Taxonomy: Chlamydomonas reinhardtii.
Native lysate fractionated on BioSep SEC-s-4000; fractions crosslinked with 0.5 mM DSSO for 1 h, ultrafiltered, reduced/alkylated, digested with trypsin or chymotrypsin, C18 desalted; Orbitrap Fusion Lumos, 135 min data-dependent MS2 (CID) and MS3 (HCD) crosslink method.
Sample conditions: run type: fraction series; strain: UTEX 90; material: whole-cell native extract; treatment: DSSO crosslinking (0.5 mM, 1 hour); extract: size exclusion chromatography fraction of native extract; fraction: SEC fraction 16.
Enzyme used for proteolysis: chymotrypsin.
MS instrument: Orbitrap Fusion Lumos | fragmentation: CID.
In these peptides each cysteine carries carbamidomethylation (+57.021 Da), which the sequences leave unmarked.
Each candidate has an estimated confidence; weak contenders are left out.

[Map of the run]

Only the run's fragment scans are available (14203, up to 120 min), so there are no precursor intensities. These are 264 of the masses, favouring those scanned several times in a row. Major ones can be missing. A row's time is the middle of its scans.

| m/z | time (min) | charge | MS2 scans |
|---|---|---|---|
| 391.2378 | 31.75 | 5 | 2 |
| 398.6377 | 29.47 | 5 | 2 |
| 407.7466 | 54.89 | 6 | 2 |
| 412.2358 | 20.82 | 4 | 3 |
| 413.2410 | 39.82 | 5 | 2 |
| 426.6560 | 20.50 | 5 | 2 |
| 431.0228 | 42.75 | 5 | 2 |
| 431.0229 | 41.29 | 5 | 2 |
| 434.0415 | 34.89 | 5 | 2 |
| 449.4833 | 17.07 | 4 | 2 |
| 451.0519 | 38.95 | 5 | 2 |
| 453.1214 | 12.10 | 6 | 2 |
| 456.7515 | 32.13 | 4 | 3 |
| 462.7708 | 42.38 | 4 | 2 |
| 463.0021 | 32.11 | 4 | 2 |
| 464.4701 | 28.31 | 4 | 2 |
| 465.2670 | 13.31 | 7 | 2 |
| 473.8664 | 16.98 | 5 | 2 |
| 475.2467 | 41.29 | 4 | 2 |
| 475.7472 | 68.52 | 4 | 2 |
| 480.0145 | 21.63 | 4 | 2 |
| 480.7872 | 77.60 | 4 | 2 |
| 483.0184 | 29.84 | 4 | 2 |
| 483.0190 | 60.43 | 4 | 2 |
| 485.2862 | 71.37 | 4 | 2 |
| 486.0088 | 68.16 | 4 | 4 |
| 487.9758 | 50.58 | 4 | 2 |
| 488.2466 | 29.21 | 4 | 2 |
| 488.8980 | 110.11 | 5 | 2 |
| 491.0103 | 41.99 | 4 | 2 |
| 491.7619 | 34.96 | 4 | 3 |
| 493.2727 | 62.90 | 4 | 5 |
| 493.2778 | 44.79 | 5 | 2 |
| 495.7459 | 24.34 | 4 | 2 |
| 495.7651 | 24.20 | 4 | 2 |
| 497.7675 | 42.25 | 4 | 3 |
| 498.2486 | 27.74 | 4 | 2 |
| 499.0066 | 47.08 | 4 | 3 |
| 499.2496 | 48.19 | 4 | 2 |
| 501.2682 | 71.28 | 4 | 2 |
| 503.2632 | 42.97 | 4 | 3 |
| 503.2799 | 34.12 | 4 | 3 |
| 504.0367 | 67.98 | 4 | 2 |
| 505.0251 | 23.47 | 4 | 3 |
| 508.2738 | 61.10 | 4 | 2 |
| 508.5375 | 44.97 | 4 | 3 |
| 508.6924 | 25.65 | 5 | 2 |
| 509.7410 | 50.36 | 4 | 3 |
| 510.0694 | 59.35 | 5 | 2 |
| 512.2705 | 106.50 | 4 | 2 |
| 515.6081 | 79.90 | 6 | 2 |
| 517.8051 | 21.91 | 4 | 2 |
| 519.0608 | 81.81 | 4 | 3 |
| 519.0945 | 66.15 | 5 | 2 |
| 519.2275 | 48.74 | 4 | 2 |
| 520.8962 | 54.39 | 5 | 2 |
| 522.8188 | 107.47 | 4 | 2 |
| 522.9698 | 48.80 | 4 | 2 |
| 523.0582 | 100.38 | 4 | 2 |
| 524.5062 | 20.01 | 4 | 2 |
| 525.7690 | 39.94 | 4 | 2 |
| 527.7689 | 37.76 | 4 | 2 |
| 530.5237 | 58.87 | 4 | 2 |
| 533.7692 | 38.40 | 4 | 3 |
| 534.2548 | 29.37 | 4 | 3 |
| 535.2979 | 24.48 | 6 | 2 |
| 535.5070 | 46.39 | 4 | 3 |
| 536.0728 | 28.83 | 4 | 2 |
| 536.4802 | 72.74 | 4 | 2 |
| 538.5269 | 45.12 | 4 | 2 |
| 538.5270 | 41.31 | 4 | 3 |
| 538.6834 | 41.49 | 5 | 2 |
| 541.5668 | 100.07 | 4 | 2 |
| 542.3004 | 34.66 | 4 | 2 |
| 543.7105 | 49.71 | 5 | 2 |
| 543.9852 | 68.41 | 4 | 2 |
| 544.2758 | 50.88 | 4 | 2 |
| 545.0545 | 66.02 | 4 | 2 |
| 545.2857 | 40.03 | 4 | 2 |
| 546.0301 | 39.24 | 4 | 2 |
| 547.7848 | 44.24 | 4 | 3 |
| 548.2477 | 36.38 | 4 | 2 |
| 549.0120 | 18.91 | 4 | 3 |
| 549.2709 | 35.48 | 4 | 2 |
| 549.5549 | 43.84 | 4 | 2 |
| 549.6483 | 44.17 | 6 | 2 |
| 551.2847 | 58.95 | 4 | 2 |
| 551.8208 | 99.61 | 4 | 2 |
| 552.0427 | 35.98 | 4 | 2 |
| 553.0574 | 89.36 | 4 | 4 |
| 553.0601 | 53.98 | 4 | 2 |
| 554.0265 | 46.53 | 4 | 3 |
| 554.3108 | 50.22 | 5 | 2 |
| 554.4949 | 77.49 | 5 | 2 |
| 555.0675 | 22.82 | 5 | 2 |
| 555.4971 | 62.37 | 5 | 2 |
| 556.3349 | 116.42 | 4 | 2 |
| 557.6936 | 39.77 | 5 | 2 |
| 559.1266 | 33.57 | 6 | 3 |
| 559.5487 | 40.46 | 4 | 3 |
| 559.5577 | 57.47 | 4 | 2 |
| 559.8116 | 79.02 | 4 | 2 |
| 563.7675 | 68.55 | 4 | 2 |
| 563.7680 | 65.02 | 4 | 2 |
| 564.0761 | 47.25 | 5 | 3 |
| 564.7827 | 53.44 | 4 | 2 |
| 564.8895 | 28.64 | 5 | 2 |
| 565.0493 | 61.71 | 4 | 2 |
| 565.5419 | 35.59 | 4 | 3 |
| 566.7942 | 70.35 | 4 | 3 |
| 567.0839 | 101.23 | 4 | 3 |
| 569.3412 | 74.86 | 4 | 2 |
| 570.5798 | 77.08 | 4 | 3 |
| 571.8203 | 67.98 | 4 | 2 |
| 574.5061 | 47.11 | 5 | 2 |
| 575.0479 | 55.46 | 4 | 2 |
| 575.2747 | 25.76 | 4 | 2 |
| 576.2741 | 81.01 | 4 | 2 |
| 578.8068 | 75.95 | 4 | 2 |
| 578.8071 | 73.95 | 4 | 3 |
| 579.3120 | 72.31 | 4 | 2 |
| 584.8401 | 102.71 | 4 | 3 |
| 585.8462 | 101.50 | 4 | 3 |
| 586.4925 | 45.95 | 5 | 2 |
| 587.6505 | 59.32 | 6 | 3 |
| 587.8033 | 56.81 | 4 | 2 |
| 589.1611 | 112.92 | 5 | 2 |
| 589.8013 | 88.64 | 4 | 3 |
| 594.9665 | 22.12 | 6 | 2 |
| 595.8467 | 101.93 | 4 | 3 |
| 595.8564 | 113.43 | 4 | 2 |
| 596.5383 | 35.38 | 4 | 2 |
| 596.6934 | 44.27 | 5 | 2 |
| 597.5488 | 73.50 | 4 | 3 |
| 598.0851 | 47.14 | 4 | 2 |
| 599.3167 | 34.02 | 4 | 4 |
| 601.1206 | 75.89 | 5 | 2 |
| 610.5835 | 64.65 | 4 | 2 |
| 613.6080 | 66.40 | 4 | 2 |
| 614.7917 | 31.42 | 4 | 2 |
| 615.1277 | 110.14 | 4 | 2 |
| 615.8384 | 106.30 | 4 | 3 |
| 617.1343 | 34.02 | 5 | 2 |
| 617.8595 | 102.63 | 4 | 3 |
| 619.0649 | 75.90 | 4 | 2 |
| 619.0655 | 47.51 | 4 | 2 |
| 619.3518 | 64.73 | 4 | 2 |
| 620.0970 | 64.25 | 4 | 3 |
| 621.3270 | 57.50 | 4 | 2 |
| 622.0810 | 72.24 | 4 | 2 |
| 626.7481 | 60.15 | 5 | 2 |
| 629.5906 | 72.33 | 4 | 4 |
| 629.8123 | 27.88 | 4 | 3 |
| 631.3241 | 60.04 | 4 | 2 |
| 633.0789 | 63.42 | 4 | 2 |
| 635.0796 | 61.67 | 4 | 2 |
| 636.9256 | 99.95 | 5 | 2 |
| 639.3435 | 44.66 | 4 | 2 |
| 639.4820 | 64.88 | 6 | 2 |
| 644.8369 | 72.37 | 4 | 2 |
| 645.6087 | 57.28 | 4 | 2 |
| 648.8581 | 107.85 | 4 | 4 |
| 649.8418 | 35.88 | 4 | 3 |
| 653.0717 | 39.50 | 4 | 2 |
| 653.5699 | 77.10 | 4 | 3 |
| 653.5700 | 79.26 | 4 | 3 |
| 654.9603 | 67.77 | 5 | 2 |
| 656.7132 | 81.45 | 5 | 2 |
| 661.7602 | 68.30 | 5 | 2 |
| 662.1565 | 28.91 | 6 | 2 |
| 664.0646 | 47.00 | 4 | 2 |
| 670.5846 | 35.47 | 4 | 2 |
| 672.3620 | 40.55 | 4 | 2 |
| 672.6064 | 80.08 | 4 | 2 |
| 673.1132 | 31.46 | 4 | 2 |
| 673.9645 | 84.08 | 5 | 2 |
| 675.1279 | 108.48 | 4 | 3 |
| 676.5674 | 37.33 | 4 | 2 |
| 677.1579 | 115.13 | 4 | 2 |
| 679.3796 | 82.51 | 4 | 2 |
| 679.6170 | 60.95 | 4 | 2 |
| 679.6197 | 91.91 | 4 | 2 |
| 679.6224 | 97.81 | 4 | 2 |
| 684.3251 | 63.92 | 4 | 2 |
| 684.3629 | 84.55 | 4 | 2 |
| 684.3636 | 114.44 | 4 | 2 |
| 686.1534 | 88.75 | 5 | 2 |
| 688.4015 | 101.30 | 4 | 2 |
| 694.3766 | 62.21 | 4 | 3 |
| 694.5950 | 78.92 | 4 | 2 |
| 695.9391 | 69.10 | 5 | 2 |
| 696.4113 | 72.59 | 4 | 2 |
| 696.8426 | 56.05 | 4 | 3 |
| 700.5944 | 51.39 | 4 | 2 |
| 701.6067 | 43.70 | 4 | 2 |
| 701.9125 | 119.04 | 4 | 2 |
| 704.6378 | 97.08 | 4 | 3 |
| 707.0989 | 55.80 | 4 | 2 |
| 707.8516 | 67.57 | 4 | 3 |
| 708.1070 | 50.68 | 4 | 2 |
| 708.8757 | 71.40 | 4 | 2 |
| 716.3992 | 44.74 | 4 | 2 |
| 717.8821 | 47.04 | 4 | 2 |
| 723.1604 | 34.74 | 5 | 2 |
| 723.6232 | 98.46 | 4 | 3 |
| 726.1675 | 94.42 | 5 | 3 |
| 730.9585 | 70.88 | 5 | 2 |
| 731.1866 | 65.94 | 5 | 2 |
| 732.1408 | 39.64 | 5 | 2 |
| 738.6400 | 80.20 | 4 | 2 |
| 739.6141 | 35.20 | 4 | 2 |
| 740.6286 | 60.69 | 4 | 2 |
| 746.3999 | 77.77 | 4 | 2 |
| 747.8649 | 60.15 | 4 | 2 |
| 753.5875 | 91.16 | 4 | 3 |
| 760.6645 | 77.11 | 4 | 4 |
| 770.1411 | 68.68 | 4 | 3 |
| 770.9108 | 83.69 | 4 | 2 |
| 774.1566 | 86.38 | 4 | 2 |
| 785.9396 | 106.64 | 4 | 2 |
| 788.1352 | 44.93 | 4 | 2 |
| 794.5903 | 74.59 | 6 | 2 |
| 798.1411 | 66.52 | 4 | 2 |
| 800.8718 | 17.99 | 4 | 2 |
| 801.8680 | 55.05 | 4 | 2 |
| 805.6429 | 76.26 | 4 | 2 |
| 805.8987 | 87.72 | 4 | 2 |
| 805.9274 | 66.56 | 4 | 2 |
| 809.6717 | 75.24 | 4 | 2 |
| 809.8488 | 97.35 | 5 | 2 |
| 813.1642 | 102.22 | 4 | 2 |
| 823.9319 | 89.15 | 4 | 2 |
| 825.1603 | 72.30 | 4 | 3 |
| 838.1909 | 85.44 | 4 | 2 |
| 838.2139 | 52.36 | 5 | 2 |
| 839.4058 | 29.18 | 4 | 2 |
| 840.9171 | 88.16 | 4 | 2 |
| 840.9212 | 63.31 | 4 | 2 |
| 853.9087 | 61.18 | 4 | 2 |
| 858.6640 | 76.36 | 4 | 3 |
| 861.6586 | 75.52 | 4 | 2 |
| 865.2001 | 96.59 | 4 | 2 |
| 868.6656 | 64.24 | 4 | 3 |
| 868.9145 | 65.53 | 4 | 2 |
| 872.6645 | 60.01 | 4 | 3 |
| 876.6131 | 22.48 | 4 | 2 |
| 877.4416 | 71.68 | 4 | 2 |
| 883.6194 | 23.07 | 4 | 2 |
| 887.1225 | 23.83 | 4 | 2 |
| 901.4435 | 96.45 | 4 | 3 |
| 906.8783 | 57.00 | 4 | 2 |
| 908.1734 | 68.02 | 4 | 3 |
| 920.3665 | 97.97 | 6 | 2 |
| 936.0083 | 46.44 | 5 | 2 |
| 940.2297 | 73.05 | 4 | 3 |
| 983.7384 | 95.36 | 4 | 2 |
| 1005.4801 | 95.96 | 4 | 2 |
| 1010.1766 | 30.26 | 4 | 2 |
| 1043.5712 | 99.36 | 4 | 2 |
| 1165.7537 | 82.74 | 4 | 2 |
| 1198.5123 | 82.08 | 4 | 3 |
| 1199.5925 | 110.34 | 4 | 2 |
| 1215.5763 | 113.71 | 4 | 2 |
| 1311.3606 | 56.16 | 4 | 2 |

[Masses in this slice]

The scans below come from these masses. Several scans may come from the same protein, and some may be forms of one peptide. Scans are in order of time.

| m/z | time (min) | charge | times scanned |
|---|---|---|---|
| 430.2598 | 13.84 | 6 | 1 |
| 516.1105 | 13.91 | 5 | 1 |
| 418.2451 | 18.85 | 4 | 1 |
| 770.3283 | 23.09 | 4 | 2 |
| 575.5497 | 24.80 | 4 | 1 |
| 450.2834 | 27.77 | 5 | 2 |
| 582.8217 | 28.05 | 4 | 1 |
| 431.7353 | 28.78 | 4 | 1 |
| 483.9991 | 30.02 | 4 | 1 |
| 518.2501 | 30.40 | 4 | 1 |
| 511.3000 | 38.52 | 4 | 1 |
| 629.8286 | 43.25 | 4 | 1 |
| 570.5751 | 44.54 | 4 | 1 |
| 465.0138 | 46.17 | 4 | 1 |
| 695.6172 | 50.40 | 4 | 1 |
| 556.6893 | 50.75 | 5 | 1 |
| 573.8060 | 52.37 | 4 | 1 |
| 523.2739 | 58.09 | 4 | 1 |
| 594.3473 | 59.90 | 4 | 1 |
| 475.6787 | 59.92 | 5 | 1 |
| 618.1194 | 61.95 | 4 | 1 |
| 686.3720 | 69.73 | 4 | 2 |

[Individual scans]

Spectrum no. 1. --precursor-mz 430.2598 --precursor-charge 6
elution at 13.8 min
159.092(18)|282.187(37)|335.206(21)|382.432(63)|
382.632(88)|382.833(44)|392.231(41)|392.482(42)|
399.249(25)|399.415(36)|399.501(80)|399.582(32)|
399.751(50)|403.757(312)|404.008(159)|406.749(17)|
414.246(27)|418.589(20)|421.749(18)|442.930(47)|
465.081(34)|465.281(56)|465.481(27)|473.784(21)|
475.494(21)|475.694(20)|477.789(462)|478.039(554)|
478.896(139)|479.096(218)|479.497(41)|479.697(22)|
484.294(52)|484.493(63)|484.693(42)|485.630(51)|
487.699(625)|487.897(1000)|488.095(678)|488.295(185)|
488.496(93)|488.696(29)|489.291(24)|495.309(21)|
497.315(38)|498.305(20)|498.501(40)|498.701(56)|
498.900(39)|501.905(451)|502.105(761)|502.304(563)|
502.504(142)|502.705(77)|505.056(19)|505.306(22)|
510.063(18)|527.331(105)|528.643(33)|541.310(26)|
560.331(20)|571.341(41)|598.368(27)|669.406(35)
Annotated peaks: 159.092 immonium W, 335.206 b6++, 442.930 y12+++, 485.630 y13+++, 489.291 y3, 497.315 b9++, 528.643 y14+++, 541.310 b5, 560.331 y4, 571.341 y15+++, 669.406 b6
Ranked matches:
1. AAIREKPVKEKAARTKPAAAKRW 90%
From: Large ribosomal subunit protein uL18 C-terminal eukaryotes domain-containing protein (CHLRE_14g621450v5, A8HP55)

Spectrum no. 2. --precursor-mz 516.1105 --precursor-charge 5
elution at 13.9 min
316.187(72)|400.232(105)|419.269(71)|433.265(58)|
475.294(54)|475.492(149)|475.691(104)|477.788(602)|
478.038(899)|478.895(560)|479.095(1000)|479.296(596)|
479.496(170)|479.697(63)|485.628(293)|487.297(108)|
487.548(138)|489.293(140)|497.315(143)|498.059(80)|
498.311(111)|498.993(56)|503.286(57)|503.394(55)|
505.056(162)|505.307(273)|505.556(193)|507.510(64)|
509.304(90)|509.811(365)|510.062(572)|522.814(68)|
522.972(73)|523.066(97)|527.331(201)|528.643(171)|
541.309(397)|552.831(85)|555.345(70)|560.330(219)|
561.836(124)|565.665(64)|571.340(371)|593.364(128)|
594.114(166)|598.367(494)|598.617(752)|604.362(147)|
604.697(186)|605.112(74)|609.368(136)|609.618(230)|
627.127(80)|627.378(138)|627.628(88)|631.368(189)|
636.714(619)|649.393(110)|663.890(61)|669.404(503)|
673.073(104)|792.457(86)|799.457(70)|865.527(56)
The same neutral mass as scan 1, in a different charge state and at about the same time. Recurring here: that scan's b5, b6, b9++, y3, y4, y13+++, y14+++ and y15+++.
Annotated peaks: 316.187 y5++, 400.232 y7++, 433.265 b8++, 485.628 y13+++, 489.293 y3, 497.315 b9++, 527.331 IREK internal, 528.643 y14+++, 541.309 b5, 552.831 b10-H2O++, 560.330 y4, 561.836 b10++, 571.340 y15+++, 593.364 b16+++, 604.362 y16+++, 604.697 y16+++ isotope, 631.368 y5, 636.714 y17+++, 649.393 b18+++, 663.890 y12++, 669.404 b6, 673.073 b19+++, 792.457 y14++, 799.457 y7, 865.527 b8
Ranked matches:
1. AAIREKPVKEKAARTKPAAAKRW 99%
From: Large ribosomal subunit protein uL18 C-terminal eukaryotes domain-containing protein (CHLRE_14g621450v5, A8HP55)

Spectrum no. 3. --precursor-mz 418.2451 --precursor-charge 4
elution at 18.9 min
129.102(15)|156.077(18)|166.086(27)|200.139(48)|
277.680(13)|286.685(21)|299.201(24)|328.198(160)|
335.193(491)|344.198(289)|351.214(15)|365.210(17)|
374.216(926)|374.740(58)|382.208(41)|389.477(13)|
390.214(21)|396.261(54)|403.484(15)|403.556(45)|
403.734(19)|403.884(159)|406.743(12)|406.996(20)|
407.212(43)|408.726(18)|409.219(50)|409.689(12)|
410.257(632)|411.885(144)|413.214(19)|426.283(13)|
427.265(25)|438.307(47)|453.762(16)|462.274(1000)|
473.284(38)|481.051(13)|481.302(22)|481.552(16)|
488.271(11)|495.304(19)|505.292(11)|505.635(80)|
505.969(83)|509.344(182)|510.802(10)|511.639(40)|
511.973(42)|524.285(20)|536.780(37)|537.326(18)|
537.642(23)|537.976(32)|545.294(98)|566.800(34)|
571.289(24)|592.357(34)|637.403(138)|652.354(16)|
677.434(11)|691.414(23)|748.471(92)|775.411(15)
Annotated peaks: no ion series assigned
Ranked matches: unknown

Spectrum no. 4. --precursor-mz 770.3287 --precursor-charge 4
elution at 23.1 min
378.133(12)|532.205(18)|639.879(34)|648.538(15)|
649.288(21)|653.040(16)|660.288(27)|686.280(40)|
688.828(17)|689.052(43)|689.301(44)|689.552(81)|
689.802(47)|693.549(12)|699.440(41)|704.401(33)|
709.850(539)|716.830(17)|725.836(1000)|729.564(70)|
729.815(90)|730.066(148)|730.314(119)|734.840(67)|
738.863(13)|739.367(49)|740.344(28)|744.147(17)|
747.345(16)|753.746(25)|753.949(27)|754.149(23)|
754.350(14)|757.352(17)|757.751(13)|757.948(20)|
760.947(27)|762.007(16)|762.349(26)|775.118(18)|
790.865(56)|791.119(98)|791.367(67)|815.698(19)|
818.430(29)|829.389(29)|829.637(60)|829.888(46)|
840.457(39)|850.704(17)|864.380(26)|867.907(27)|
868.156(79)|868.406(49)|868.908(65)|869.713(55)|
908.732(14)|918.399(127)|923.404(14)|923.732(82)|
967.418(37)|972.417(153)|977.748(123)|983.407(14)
Annotated peaks: no ion series assigned
Ranked matches: unassigned

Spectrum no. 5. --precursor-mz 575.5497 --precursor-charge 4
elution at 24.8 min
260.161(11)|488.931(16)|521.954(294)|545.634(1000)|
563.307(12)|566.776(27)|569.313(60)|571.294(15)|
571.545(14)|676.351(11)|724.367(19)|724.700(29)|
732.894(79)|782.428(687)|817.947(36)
Annotated peaks: 571.294 parent-NH3++++, 571.545 parent-NH3++++ isotope, 724.367 y20+++, 724.700 y20+++ isotope
Ranked matches:
1. KAGAIHGDISQQQRTDAVEKF 60%
2. something unlisted 40%
From: RNA helicase (CHLRE_12g539100v5, A0A2K3D5D3), if the peptide is right

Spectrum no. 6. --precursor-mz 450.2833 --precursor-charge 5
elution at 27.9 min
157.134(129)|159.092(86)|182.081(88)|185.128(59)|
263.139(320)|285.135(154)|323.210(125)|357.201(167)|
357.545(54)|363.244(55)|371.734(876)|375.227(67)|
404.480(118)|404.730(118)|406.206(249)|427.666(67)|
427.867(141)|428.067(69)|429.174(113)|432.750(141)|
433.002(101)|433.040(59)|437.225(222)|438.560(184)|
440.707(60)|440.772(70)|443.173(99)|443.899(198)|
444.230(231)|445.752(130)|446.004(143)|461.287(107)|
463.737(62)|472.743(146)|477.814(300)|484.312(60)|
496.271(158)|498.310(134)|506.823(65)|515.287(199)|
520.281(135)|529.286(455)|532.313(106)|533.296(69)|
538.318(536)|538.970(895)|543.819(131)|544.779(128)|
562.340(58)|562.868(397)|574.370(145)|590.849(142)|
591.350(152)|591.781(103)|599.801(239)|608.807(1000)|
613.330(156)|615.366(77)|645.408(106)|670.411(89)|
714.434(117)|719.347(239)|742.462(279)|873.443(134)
Annotated peaks: 363.244 y6++, 375.227 b9+++, 477.814 y8++, 498.310 b8++, 532.313 y14+++, 562.340 b9++, 562.868 y10++, 590.849 b10++, 591.350 b10++ isotope
Ranked matches:
1. RKVLRDNIQGITKPAIRRL 90%
From: Histone H4 (H4-I, P50566)

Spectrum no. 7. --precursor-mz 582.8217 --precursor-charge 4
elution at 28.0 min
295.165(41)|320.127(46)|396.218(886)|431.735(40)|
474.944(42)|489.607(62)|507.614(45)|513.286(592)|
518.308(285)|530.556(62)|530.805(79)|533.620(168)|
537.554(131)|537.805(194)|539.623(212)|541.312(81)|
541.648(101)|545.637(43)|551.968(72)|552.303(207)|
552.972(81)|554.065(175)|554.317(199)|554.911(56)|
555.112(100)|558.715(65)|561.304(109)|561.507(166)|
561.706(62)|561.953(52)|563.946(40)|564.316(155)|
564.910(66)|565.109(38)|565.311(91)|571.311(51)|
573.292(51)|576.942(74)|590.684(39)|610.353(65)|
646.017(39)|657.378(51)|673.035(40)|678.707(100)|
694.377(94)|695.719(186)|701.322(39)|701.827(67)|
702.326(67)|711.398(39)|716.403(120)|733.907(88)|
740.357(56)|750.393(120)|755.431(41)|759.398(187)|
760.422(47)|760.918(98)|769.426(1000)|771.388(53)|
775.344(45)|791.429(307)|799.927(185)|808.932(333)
Annotated peaks: 295.165 y2, 396.218 y7++, 431.735 y8++, 489.607 b13+++, 513.286 b14+++, 545.637 b15+++, 554.065 y20++++, 554.317 y20++++ isotope, 590.684 y16+++, 610.353 PGDKVL internal, 657.378 y18+++, 678.707 b19+++, 694.377 y6, 695.719 y19+++, 716.403 b20+++, 733.907 b13++, 760.422 b14-H2O++, 760.918 b14-NH3++, 769.426 b14++, 791.429 y7
Ranked matches:
1. DKDAEGKRRTVPLAPGDKVLY 90%
From: 20 kDa chaperonin, chloroplastic (CHLRE_12g505850v5, A8IJY7)

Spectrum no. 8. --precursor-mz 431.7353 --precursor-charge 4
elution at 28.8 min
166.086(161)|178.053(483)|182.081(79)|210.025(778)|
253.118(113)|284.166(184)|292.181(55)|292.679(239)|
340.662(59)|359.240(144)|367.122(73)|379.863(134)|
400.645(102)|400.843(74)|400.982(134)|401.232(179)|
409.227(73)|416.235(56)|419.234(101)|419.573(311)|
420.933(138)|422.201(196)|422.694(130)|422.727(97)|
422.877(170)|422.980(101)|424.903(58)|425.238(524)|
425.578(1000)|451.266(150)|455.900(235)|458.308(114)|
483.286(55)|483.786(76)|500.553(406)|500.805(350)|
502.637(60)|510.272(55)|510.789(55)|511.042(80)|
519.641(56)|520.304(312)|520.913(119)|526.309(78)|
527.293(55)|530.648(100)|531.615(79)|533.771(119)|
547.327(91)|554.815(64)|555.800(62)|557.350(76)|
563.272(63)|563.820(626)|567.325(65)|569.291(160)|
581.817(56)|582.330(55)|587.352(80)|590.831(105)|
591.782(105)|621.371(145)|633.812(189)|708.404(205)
Annotated peaks: 359.240 y3, 379.863 b11+++, 422.877 b12+++, 455.900 b13+++, 458.308 y4, 531.615 b15+++, 533.771 b10++, 569.291 b11++, 587.352 y5, 633.812 b12++
Ranked matches:
1. REEPRNAAAAAEVARL 80%
2. something unlisted 20%
From: Uncharacterized protein (CHLRE_07g332300v5, A0A2K3DJX6), if the peptide is right

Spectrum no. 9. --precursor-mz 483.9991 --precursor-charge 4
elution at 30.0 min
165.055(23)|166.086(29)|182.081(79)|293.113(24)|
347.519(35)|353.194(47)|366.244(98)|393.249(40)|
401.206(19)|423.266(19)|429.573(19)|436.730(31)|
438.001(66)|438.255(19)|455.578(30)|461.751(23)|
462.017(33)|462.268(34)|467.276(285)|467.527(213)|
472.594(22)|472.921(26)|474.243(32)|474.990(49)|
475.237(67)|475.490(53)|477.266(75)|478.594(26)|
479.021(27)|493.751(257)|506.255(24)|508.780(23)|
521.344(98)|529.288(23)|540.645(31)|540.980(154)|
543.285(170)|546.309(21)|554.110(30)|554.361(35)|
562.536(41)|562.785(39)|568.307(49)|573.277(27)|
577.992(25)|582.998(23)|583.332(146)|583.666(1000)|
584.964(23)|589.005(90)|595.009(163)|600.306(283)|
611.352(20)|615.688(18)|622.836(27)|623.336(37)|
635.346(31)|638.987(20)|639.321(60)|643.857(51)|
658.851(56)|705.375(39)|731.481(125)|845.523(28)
Annotated peaks: no ion series assigned
Ranked matches: unassigned

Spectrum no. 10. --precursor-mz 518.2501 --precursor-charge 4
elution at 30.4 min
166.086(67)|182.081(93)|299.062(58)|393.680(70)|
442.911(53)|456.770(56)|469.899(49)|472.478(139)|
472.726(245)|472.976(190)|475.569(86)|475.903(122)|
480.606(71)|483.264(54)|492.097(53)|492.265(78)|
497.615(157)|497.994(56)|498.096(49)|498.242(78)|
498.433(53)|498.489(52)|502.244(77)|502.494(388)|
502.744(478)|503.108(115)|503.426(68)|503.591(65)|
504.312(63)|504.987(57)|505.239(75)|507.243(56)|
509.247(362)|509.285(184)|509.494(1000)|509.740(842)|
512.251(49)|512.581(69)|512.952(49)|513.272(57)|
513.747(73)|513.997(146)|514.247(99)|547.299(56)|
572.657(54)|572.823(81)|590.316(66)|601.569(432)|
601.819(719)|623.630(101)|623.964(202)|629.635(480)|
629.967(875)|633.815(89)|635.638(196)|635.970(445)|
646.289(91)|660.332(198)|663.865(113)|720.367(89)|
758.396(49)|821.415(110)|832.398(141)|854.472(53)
Annotated peaks: no ion series assigned
Ranked matches: unidentified

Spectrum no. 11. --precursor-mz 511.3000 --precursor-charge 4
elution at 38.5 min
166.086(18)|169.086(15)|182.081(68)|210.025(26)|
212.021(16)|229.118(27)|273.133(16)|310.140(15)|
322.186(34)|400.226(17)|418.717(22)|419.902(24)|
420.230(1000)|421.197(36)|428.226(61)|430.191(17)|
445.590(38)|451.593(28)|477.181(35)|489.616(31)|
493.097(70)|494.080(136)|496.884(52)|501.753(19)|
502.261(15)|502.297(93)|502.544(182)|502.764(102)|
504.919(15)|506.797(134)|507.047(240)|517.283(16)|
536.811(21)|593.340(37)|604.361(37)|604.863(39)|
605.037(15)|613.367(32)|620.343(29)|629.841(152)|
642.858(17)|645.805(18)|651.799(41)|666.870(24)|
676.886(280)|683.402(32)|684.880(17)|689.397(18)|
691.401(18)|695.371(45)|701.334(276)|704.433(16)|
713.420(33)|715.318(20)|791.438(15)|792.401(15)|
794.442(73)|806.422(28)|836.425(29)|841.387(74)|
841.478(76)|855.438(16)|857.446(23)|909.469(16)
Annotated peaks: 400.226 y7-H2O++, 506.797 parent-H2O++++, 507.047 parent-NH3++++, 604.361 b10-H2O++, 604.863 b10-NH3++, 613.367 b10++, 689.397 y6
Ranked matches:
1. ETVRKQLELKQSVVKAW 30%
2. something unlisted 70%
From: Uncharacterized protein (CHLRE_10g439900v5, A0A2K3DAF7), if the peptide is right

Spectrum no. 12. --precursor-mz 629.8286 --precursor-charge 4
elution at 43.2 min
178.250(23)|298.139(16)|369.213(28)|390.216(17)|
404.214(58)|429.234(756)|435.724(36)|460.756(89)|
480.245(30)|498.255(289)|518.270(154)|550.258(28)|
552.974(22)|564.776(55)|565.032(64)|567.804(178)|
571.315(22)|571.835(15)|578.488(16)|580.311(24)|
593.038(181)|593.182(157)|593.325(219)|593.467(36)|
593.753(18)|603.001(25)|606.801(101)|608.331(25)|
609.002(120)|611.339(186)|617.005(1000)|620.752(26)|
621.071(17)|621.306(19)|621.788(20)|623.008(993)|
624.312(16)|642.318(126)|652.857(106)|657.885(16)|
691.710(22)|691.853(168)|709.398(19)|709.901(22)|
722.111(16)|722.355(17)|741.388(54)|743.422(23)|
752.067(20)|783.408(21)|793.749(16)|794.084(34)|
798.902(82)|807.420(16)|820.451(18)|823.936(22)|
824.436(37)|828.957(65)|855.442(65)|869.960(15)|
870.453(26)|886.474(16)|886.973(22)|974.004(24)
Annotated peaks: 404.214 b7++, 435.724 y9++, 460.756 b8++, 518.270 b9++, 550.258 y11++, 567.804 b10++, 606.801 y12++, 608.331 y18+++, 642.318 y13++, 652.857 b12++, 691.853 y14++, 709.398 b13++, 709.901 b13++ isotope, 741.388 y15++, 783.408 y8, 793.749 y23+++, 794.084 y23+++ isotope, 798.902 y16++, 807.420 b7, 823.936 b15++, 824.436 b15++ isotope, 855.442 y17++, 974.004 b19++
Ranked matches:
1. HGRQNTLLDVVAINDSGGVKQASH 99%
From: Glyceraldehyde-3-phosphate dehydrogenase A, chloroplastic (GAPA, P50362)

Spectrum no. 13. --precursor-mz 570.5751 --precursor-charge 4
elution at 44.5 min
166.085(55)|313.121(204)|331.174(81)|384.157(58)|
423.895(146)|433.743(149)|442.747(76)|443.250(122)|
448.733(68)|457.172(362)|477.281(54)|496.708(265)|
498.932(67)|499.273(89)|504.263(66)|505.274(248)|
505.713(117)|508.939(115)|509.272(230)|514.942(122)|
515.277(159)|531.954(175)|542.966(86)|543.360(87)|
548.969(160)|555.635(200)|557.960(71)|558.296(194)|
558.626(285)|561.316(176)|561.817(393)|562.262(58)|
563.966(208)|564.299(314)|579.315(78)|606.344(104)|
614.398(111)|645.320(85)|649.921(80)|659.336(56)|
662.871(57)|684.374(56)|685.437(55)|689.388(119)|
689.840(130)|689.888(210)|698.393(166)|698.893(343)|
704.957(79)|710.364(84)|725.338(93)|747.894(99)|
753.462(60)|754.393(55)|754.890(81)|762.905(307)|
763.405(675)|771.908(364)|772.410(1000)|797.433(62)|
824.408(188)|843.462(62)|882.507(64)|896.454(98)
Annotated peaks: 423.895 b11+++, 498.932 b13+++, 531.954 b14+++, 543.360 y5, 555.635 b15+++, 579.315 b16+++, 614.398 y6, 685.437 y7, 747.894 b13++, 754.393 b6-NH3, 797.433 b14++
Ranked matches:
1. LKRM[Oxidation]PEGVRADPQVAAAARLL with an M+1 precursor 70%
2. something unlisted 30%
From: CSN8/PSMD8/EIF3K domain-containing protein (CHLRE_14g608850v5, A0A2K3CX68), if the peptide is right

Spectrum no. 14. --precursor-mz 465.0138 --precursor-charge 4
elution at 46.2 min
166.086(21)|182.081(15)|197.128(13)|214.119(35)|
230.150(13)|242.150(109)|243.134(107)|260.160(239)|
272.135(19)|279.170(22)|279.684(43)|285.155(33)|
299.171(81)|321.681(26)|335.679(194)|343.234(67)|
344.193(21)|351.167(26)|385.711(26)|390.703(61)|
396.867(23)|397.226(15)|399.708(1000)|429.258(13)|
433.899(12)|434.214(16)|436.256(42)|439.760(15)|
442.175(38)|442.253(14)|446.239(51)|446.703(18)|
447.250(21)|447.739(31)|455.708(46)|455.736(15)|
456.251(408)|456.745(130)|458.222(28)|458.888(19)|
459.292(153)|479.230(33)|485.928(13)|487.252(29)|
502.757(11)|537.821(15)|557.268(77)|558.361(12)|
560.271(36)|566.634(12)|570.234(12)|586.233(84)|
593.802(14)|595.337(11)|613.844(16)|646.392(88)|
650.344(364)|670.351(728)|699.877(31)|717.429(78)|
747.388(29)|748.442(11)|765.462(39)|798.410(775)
Annotated peaks: 230.150 y5++, 279.684 y6++, 433.899 b11+++, 456.251 b4, 459.292 y5, 485.928 b13+++, 558.361 y6, 593.802 b10++, 650.344 b11++, 699.877 b12++
Ranked matches:
1. AVREDQFRPSLVGAKAL 90%
From: Uncharacterized protein (CHLRE_07g332300v5, A0A2K3DJX6)

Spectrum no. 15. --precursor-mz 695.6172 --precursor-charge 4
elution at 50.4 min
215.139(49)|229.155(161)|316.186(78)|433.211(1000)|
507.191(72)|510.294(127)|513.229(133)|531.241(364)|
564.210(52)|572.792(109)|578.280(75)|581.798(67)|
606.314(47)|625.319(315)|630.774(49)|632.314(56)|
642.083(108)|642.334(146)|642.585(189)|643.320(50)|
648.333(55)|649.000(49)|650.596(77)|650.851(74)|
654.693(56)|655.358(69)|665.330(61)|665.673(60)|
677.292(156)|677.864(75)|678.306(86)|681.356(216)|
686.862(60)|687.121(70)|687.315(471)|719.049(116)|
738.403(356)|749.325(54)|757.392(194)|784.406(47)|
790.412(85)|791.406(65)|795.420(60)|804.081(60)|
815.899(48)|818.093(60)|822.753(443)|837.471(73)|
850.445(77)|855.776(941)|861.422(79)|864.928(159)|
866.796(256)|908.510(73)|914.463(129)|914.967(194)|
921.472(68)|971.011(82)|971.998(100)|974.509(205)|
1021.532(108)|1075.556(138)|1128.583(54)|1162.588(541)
Annotated peaks: 215.139 b2, 510.294 y4, 625.319 y5, 642.083 y24++++, 642.334 y24++++ isotope, 642.585 y24++++ 2nd isotope, 648.333 b19+++, 681.356 b20+++, 719.049 b21+++, 738.403 y6, 757.392 b22+++, 790.412 b23+++, 822.753 y23+++, 837.471 y7, 855.776 y24+++, 866.796 b25+++, 908.510 y8, 971.998 b19++, 1021.532 b20++
Ranked matches:
1. TLVGEEAREQAAKDKSSAAVIDVTKY 90%
From: Large ribosomal subunit protein uL15/eL18 domain-containing protein (CHLRE_02g115200v5, A8I2T0)

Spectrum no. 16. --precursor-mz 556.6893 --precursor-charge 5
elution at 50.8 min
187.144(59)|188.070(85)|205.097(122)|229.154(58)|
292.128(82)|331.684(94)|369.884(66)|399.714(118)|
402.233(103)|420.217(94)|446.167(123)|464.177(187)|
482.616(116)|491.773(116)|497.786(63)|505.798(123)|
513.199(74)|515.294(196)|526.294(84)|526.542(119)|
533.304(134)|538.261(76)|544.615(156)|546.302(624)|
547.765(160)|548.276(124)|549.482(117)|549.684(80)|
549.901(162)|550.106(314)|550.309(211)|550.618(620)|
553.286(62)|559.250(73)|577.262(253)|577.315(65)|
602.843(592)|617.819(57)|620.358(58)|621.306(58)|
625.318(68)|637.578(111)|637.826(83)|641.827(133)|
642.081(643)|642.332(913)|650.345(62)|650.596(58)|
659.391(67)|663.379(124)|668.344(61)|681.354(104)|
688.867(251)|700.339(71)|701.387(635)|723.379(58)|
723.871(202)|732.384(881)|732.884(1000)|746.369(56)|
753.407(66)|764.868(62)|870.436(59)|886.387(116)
Annotated peaks: 420.217 y7++, 553.286 parent-NH3^5, 577.262 y10-NH3++, 621.306 y11++, 700.339 y13++, 764.868 y14-H2O++
Ranked matches:
1. SKSAFEKLDKVFGTATTESEQKKGY 60%
2. something unlisted 40%
From: Large ribosomal subunit protein uL4 C-terminal domain-containing protein (CHLRE_09g397697v5, A8J0I0), if the peptide is right

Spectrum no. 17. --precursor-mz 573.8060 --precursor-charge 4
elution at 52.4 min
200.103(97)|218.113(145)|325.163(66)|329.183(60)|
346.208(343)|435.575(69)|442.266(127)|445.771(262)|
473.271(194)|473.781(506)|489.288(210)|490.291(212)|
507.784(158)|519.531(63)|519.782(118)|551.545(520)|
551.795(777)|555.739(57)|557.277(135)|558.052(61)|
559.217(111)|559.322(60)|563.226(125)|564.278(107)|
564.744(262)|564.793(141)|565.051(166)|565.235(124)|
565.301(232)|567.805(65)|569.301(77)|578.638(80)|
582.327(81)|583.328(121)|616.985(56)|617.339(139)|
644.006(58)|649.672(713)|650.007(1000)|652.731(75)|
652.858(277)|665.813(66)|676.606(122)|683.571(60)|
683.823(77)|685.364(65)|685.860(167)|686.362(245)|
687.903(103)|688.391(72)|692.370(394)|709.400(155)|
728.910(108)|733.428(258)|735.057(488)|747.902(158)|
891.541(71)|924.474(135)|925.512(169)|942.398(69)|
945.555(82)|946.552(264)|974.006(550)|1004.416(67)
Against scan 12, this peptide measures about 224.09 Da lighter. Shared peaks include scan 12's b10++, b12++, b13++ and b19++. Moved by the same mass: scan 12's y8 to 559.322 (y6 here).
Annotated peaks: 200.103 y2-H2O, 218.113 y2, 329.183 y3-NH3, 346.208 y3, 435.575 b12+++, 442.266 NTLL internal, 473.271 b13+++, 559.322 y6, 567.805 b10++, 569.301 parent-H2O++++, 578.638 b16+++, 617.339 b11++, 649.672 b19+++, 650.007 b19+++ isotope, 652.858 b12++, 692.370 b20+++, 709.400 b13++, 735.057 b21+++, 924.474 b18++, 974.006 b19++
Ranked matches:
1. HGRQNTLLDVVAINDSGGVKQA 90%
From: Glyceraldehyde-3-phosphate dehydrogenase A, chloroplastic (GAPA, P50362)

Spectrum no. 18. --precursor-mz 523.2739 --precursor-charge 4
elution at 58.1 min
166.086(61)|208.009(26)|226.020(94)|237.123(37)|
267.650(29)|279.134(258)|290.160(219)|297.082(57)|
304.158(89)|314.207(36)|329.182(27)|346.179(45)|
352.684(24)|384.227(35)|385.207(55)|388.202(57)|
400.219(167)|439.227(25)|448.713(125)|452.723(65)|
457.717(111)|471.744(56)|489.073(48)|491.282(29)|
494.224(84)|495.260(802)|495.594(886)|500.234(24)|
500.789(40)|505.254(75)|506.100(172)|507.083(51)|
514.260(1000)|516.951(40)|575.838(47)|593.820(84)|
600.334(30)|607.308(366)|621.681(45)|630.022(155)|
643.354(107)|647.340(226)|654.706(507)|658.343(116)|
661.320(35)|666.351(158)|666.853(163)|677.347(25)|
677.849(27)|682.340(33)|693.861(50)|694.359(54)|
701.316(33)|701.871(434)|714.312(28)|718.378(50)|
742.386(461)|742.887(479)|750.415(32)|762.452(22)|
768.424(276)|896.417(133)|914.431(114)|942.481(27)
Annotated peaks: 166.086 b3++, 304.158 b5++, 352.684 b6++, 388.202 b7++, 439.227 y12+++, 452.723 b8++, 494.224 b4, 495.260 y14+++, 495.594 y14+++ isotope, 500.789 y9++, 593.820 y11++, 607.308 b5, 658.343 y12++, 693.861 y13++, 694.359 y13++ isotope, 742.386 y14++, 742.887 y14++ isotope
Ranked matches:
1. SKDYIPAEDAAQAARKGIW 90%
From: TNase-like domain-containing protein (CHLRE_01g048150v5, A0A2K3E7W0)

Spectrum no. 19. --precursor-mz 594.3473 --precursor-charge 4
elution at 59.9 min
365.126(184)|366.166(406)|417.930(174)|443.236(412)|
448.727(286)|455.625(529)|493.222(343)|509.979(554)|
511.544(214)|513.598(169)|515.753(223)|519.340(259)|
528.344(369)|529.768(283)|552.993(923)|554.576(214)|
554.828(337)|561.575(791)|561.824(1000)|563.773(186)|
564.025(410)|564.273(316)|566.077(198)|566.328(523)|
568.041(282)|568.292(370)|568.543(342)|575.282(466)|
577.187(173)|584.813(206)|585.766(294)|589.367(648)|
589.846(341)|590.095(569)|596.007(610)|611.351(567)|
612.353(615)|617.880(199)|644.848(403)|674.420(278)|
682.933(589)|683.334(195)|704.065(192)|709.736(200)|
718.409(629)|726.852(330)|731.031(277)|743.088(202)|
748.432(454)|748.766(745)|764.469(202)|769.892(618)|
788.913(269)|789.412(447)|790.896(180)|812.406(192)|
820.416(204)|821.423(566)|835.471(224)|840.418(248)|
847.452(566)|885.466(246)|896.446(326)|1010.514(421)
Annotated peaks: 417.930 b12+++, 455.625 b13+++, 509.979 b14+++, 552.993 b15+++, 589.367 y5, 589.846 parent-H2O++++, 590.095 parent-NH3++++, 596.007 b16+++, 617.880 b12-NH3++, 674.420 b13-NH3++, 682.933 b13++, 718.409 y6, 748.432 b20+++, 748.766 b20+++ isotope, 764.469 b14++, 847.452 y7, 1010.514 y8
Ranked matches:
1. ARRGGVKRISGLIYEETRTVL 90%
From: Histone H4 (H4-I, P50566)

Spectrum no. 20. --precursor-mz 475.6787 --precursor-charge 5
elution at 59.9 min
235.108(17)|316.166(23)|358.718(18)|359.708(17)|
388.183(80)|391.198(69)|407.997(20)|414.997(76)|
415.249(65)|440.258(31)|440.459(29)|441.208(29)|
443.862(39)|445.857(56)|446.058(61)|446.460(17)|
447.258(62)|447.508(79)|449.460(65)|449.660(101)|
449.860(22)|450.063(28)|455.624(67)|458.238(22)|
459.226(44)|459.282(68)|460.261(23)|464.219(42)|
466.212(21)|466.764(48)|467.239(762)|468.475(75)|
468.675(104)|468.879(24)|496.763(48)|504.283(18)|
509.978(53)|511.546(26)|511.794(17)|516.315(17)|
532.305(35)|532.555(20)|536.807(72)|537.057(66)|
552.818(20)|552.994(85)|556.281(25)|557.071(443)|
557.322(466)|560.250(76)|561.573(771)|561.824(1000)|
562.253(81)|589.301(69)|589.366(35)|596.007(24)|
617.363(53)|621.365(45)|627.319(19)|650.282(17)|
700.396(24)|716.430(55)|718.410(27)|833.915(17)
The same neutral mass as scan 19, in a different charge state and at about the same time. The peaks in common include that scan's b13+++, b14+++, b15+++, b16+++, y5 and y6.
Annotated peaks: 359.708 y6++, 455.624 b13+++, 509.978 b14+++, 552.994 b15+++, 589.366 y5, 596.007 b16+++, 700.396 y6-H2O, 718.410 y6
Ranked matches:
1. ARRGGVKRISGLIYEETRTVL 60%
2. something unlisted 40%
From: Histone H4 (H4-I, P50566), if the peptide is right

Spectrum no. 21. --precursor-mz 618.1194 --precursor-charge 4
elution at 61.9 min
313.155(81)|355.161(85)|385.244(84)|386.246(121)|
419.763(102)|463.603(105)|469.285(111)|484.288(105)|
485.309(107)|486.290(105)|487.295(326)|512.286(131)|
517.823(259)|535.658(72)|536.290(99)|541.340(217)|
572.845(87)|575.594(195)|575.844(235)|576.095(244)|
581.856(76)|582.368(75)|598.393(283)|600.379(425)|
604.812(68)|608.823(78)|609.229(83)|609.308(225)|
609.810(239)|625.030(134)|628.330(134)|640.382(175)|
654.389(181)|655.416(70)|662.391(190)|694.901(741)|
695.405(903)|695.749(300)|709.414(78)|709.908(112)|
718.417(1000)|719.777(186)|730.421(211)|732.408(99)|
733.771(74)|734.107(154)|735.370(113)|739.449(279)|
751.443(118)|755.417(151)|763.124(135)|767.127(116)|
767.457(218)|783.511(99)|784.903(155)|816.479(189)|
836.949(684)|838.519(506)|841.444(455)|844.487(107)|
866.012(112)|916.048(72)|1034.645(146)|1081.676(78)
Annotated peaks: 313.155 y2, 355.161 PEQ internal, 419.763 y7++, 463.603 y12+++, 485.309 b5, 512.286 y4, 517.823 y9++, 541.340 b11++, 575.594 y21++++, 575.844 y21++++ isotope, 576.095 y21++++ 2nd isotope, 581.856 y10++, 598.393 b6, 640.382 y5, 654.389 b13++, 655.416 b7, 662.391 y18+++, 694.901 y12++, 695.405 y12++ isotope, 709.414 b14-H2O++, 709.908 b14-NH3++, 718.417 b14++, 719.777 b21+++, 739.449 y6, 751.443 y13++, 767.127 y21+++, 767.457 y21+++ isotope, 783.511 b8, 816.479 b16++, 838.519 y7, 866.012 b17++, 1034.645 y9, 1081.676 b11
Ranked matches:
1. GISKVLGKGQLPEQPVVVKAKFF 99%
From: Large ribosomal subunit protein uL15/eL18 domain-containing protein (CHLRE_02g115200v5, A8I2T0)

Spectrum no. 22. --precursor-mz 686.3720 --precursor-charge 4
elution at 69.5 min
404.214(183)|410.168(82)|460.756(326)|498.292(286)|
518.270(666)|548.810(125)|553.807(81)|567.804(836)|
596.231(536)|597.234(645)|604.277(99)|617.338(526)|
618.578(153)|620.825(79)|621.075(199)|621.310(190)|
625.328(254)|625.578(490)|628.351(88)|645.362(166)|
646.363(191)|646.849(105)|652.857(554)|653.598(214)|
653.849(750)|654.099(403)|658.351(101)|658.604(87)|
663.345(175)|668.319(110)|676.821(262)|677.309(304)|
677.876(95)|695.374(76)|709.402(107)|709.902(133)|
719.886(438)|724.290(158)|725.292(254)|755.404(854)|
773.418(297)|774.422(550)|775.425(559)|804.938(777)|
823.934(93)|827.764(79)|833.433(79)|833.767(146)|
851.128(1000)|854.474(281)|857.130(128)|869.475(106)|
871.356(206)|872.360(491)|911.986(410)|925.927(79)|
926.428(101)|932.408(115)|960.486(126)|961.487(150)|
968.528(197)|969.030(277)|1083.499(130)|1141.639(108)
Against scan 12, the neutral mass is about 226.17 Da heavier. The peaks in common include scan 12's b7++, b8++, b9++, b10++, b12++, b13++ and b15++. Shifted by that mass, divided by the ion's charge: scan 12's y9++ to 548.810 (y11++ here), y11++ to 663.345 (y13++ here), y12++ to 719.886 (y14++ here), y13++ to 755.404 (y15++ here), y14++ to 804.938 (y16++ here).
Annotated peaks: 404.214 b7++, 460.756 b8++, 518.270 b9++, 548.810 y11++, 567.804 b10++, 617.338 b11++, 652.857 b12++, 663.345 y13++, 677.309 b6-NH3, 709.402 b13++, 709.902 b13++ isotope, 719.886 y14++, 755.404 y15++, 804.938 y16++, 823.934 b15++, 833.433 b24+++, 833.767 b24+++ isotope, 854.474 y17++, 911.986 y18++, 968.528 y19++, 969.030 y19++ isotope
Ranked matches:
1. HGRQNTLLDVVAINDSGGVKQASHLL 90%
From: Glyceraldehyde-3-phosphate dehydrogenase A, chloroplastic (GAPA, P50362)

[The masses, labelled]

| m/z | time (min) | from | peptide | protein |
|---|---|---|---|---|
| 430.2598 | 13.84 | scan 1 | AAIREKPVKEKAARTKPAAAKRW | Large ribosomal subunit protein uL18 C-terminal eukaryotes domain-containing protein (A8HP55) |
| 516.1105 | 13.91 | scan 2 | AAIREKPVKEKAARTKPAAAKRW | Large ribosomal subunit protein uL18 C-terminal eukaryotes domain-containing protein (A8HP55) |
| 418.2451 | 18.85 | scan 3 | unassigned | - |
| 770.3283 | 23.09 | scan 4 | unassigned | - |
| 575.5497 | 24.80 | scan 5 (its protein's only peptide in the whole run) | KAGAIHGDISQQQRTDAVEKF (uncertain) | RNA helicase (A0A2K3D5D3), if the peptide is right (rests on one peptide) |
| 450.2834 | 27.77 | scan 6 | RKVLRDNIQGITKPAIRRL | H4-I |
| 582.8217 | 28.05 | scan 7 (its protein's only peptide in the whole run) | DKDAEGKRRTVPLAPGDKVLY | 20 kDa chaperonin, chloroplastic (A8IJY7) (rests on one peptide) |
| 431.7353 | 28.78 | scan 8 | REEPRNAAAAAEVARL (uncertain) | Uncharacterized protein (A0A2K3DJX6), if the peptide is right |
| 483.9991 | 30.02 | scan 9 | unassigned | - |
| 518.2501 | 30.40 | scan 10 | unassigned | - |
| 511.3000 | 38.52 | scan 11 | ETVRKQLELKQSVVKAW (only a guess) | Uncharacterized protein (A0A2K3DAF7), if the peptide is right |
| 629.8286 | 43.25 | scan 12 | HGRQNTLLDVVAINDSGGVKQASH | GAPA |
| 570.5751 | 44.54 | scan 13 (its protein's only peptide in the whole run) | LKRM[Oxidation]PEGVRADPQVAAAARLL with an M+1 precursor (uncertain) | CSN8/PSMD8/EIF3K domain-containing protein (A0A2K3CX68), if the peptide is right (rests on one peptide) |
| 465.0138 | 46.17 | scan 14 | AVREDQFRPSLVGAKAL | Uncharacterized protein (A0A2K3DJX6) |
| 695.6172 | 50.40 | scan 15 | TLVGEEAREQAAKDKSSAAVIDVTKY | Large ribosomal subunit protein uL15/eL18 domain-containing protein (A8I2T0) |
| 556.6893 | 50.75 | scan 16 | SKSAFEKLDKVFGTATTESEQKKGY (uncertain) | Large ribosomal subunit protein uL4 C-terminal domain-containing protein (A8J0I0), if the peptide is right |
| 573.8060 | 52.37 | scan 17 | HGRQNTLLDVVAINDSGGVKQA | GAPA |
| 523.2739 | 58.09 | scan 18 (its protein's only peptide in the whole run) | SKDYIPAEDAAQAARKGIW | TNase-like domain-containing protein (A0A2K3E7W0) (rests on one peptide) |
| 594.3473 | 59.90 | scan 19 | ARRGGVKRISGLIYEETRTVL | H4-I |
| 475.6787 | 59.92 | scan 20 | ARRGGVKRISGLIYEETRTVL (uncertain) | H4-I, if the peptide is right |
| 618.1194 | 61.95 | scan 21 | GISKVLGKGQLPEQPVVVKAKFF | Large ribosomal subunit protein uL15/eL18 domain-containing protein (A8I2T0) |
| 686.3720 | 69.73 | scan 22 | HGRQNTLLDVVAINDSGGVKQASHLL | GAPA |

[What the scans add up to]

- Scans 6 and 19: 2 peptides of Histone H4 (H4-I, P50566). These scans cover residues 20-59 of its 103 residues. Scan 20 may belong here too.
- Scans 12, 17 and 22: 3 peptides of Glyceraldehyde-3-phosphate dehydrogenase A, chloroplastic (GAPA, P50362). These scans cover residues 57-82 of its 374 residues.
- Scans 15 and 21: 2 peptides of Large ribosomal subunit protein uL15/eL18 domain-containing protein (CHLRE_02g115200v5, A8I2T0). These scans cover residues 80-128 of its 147 residues.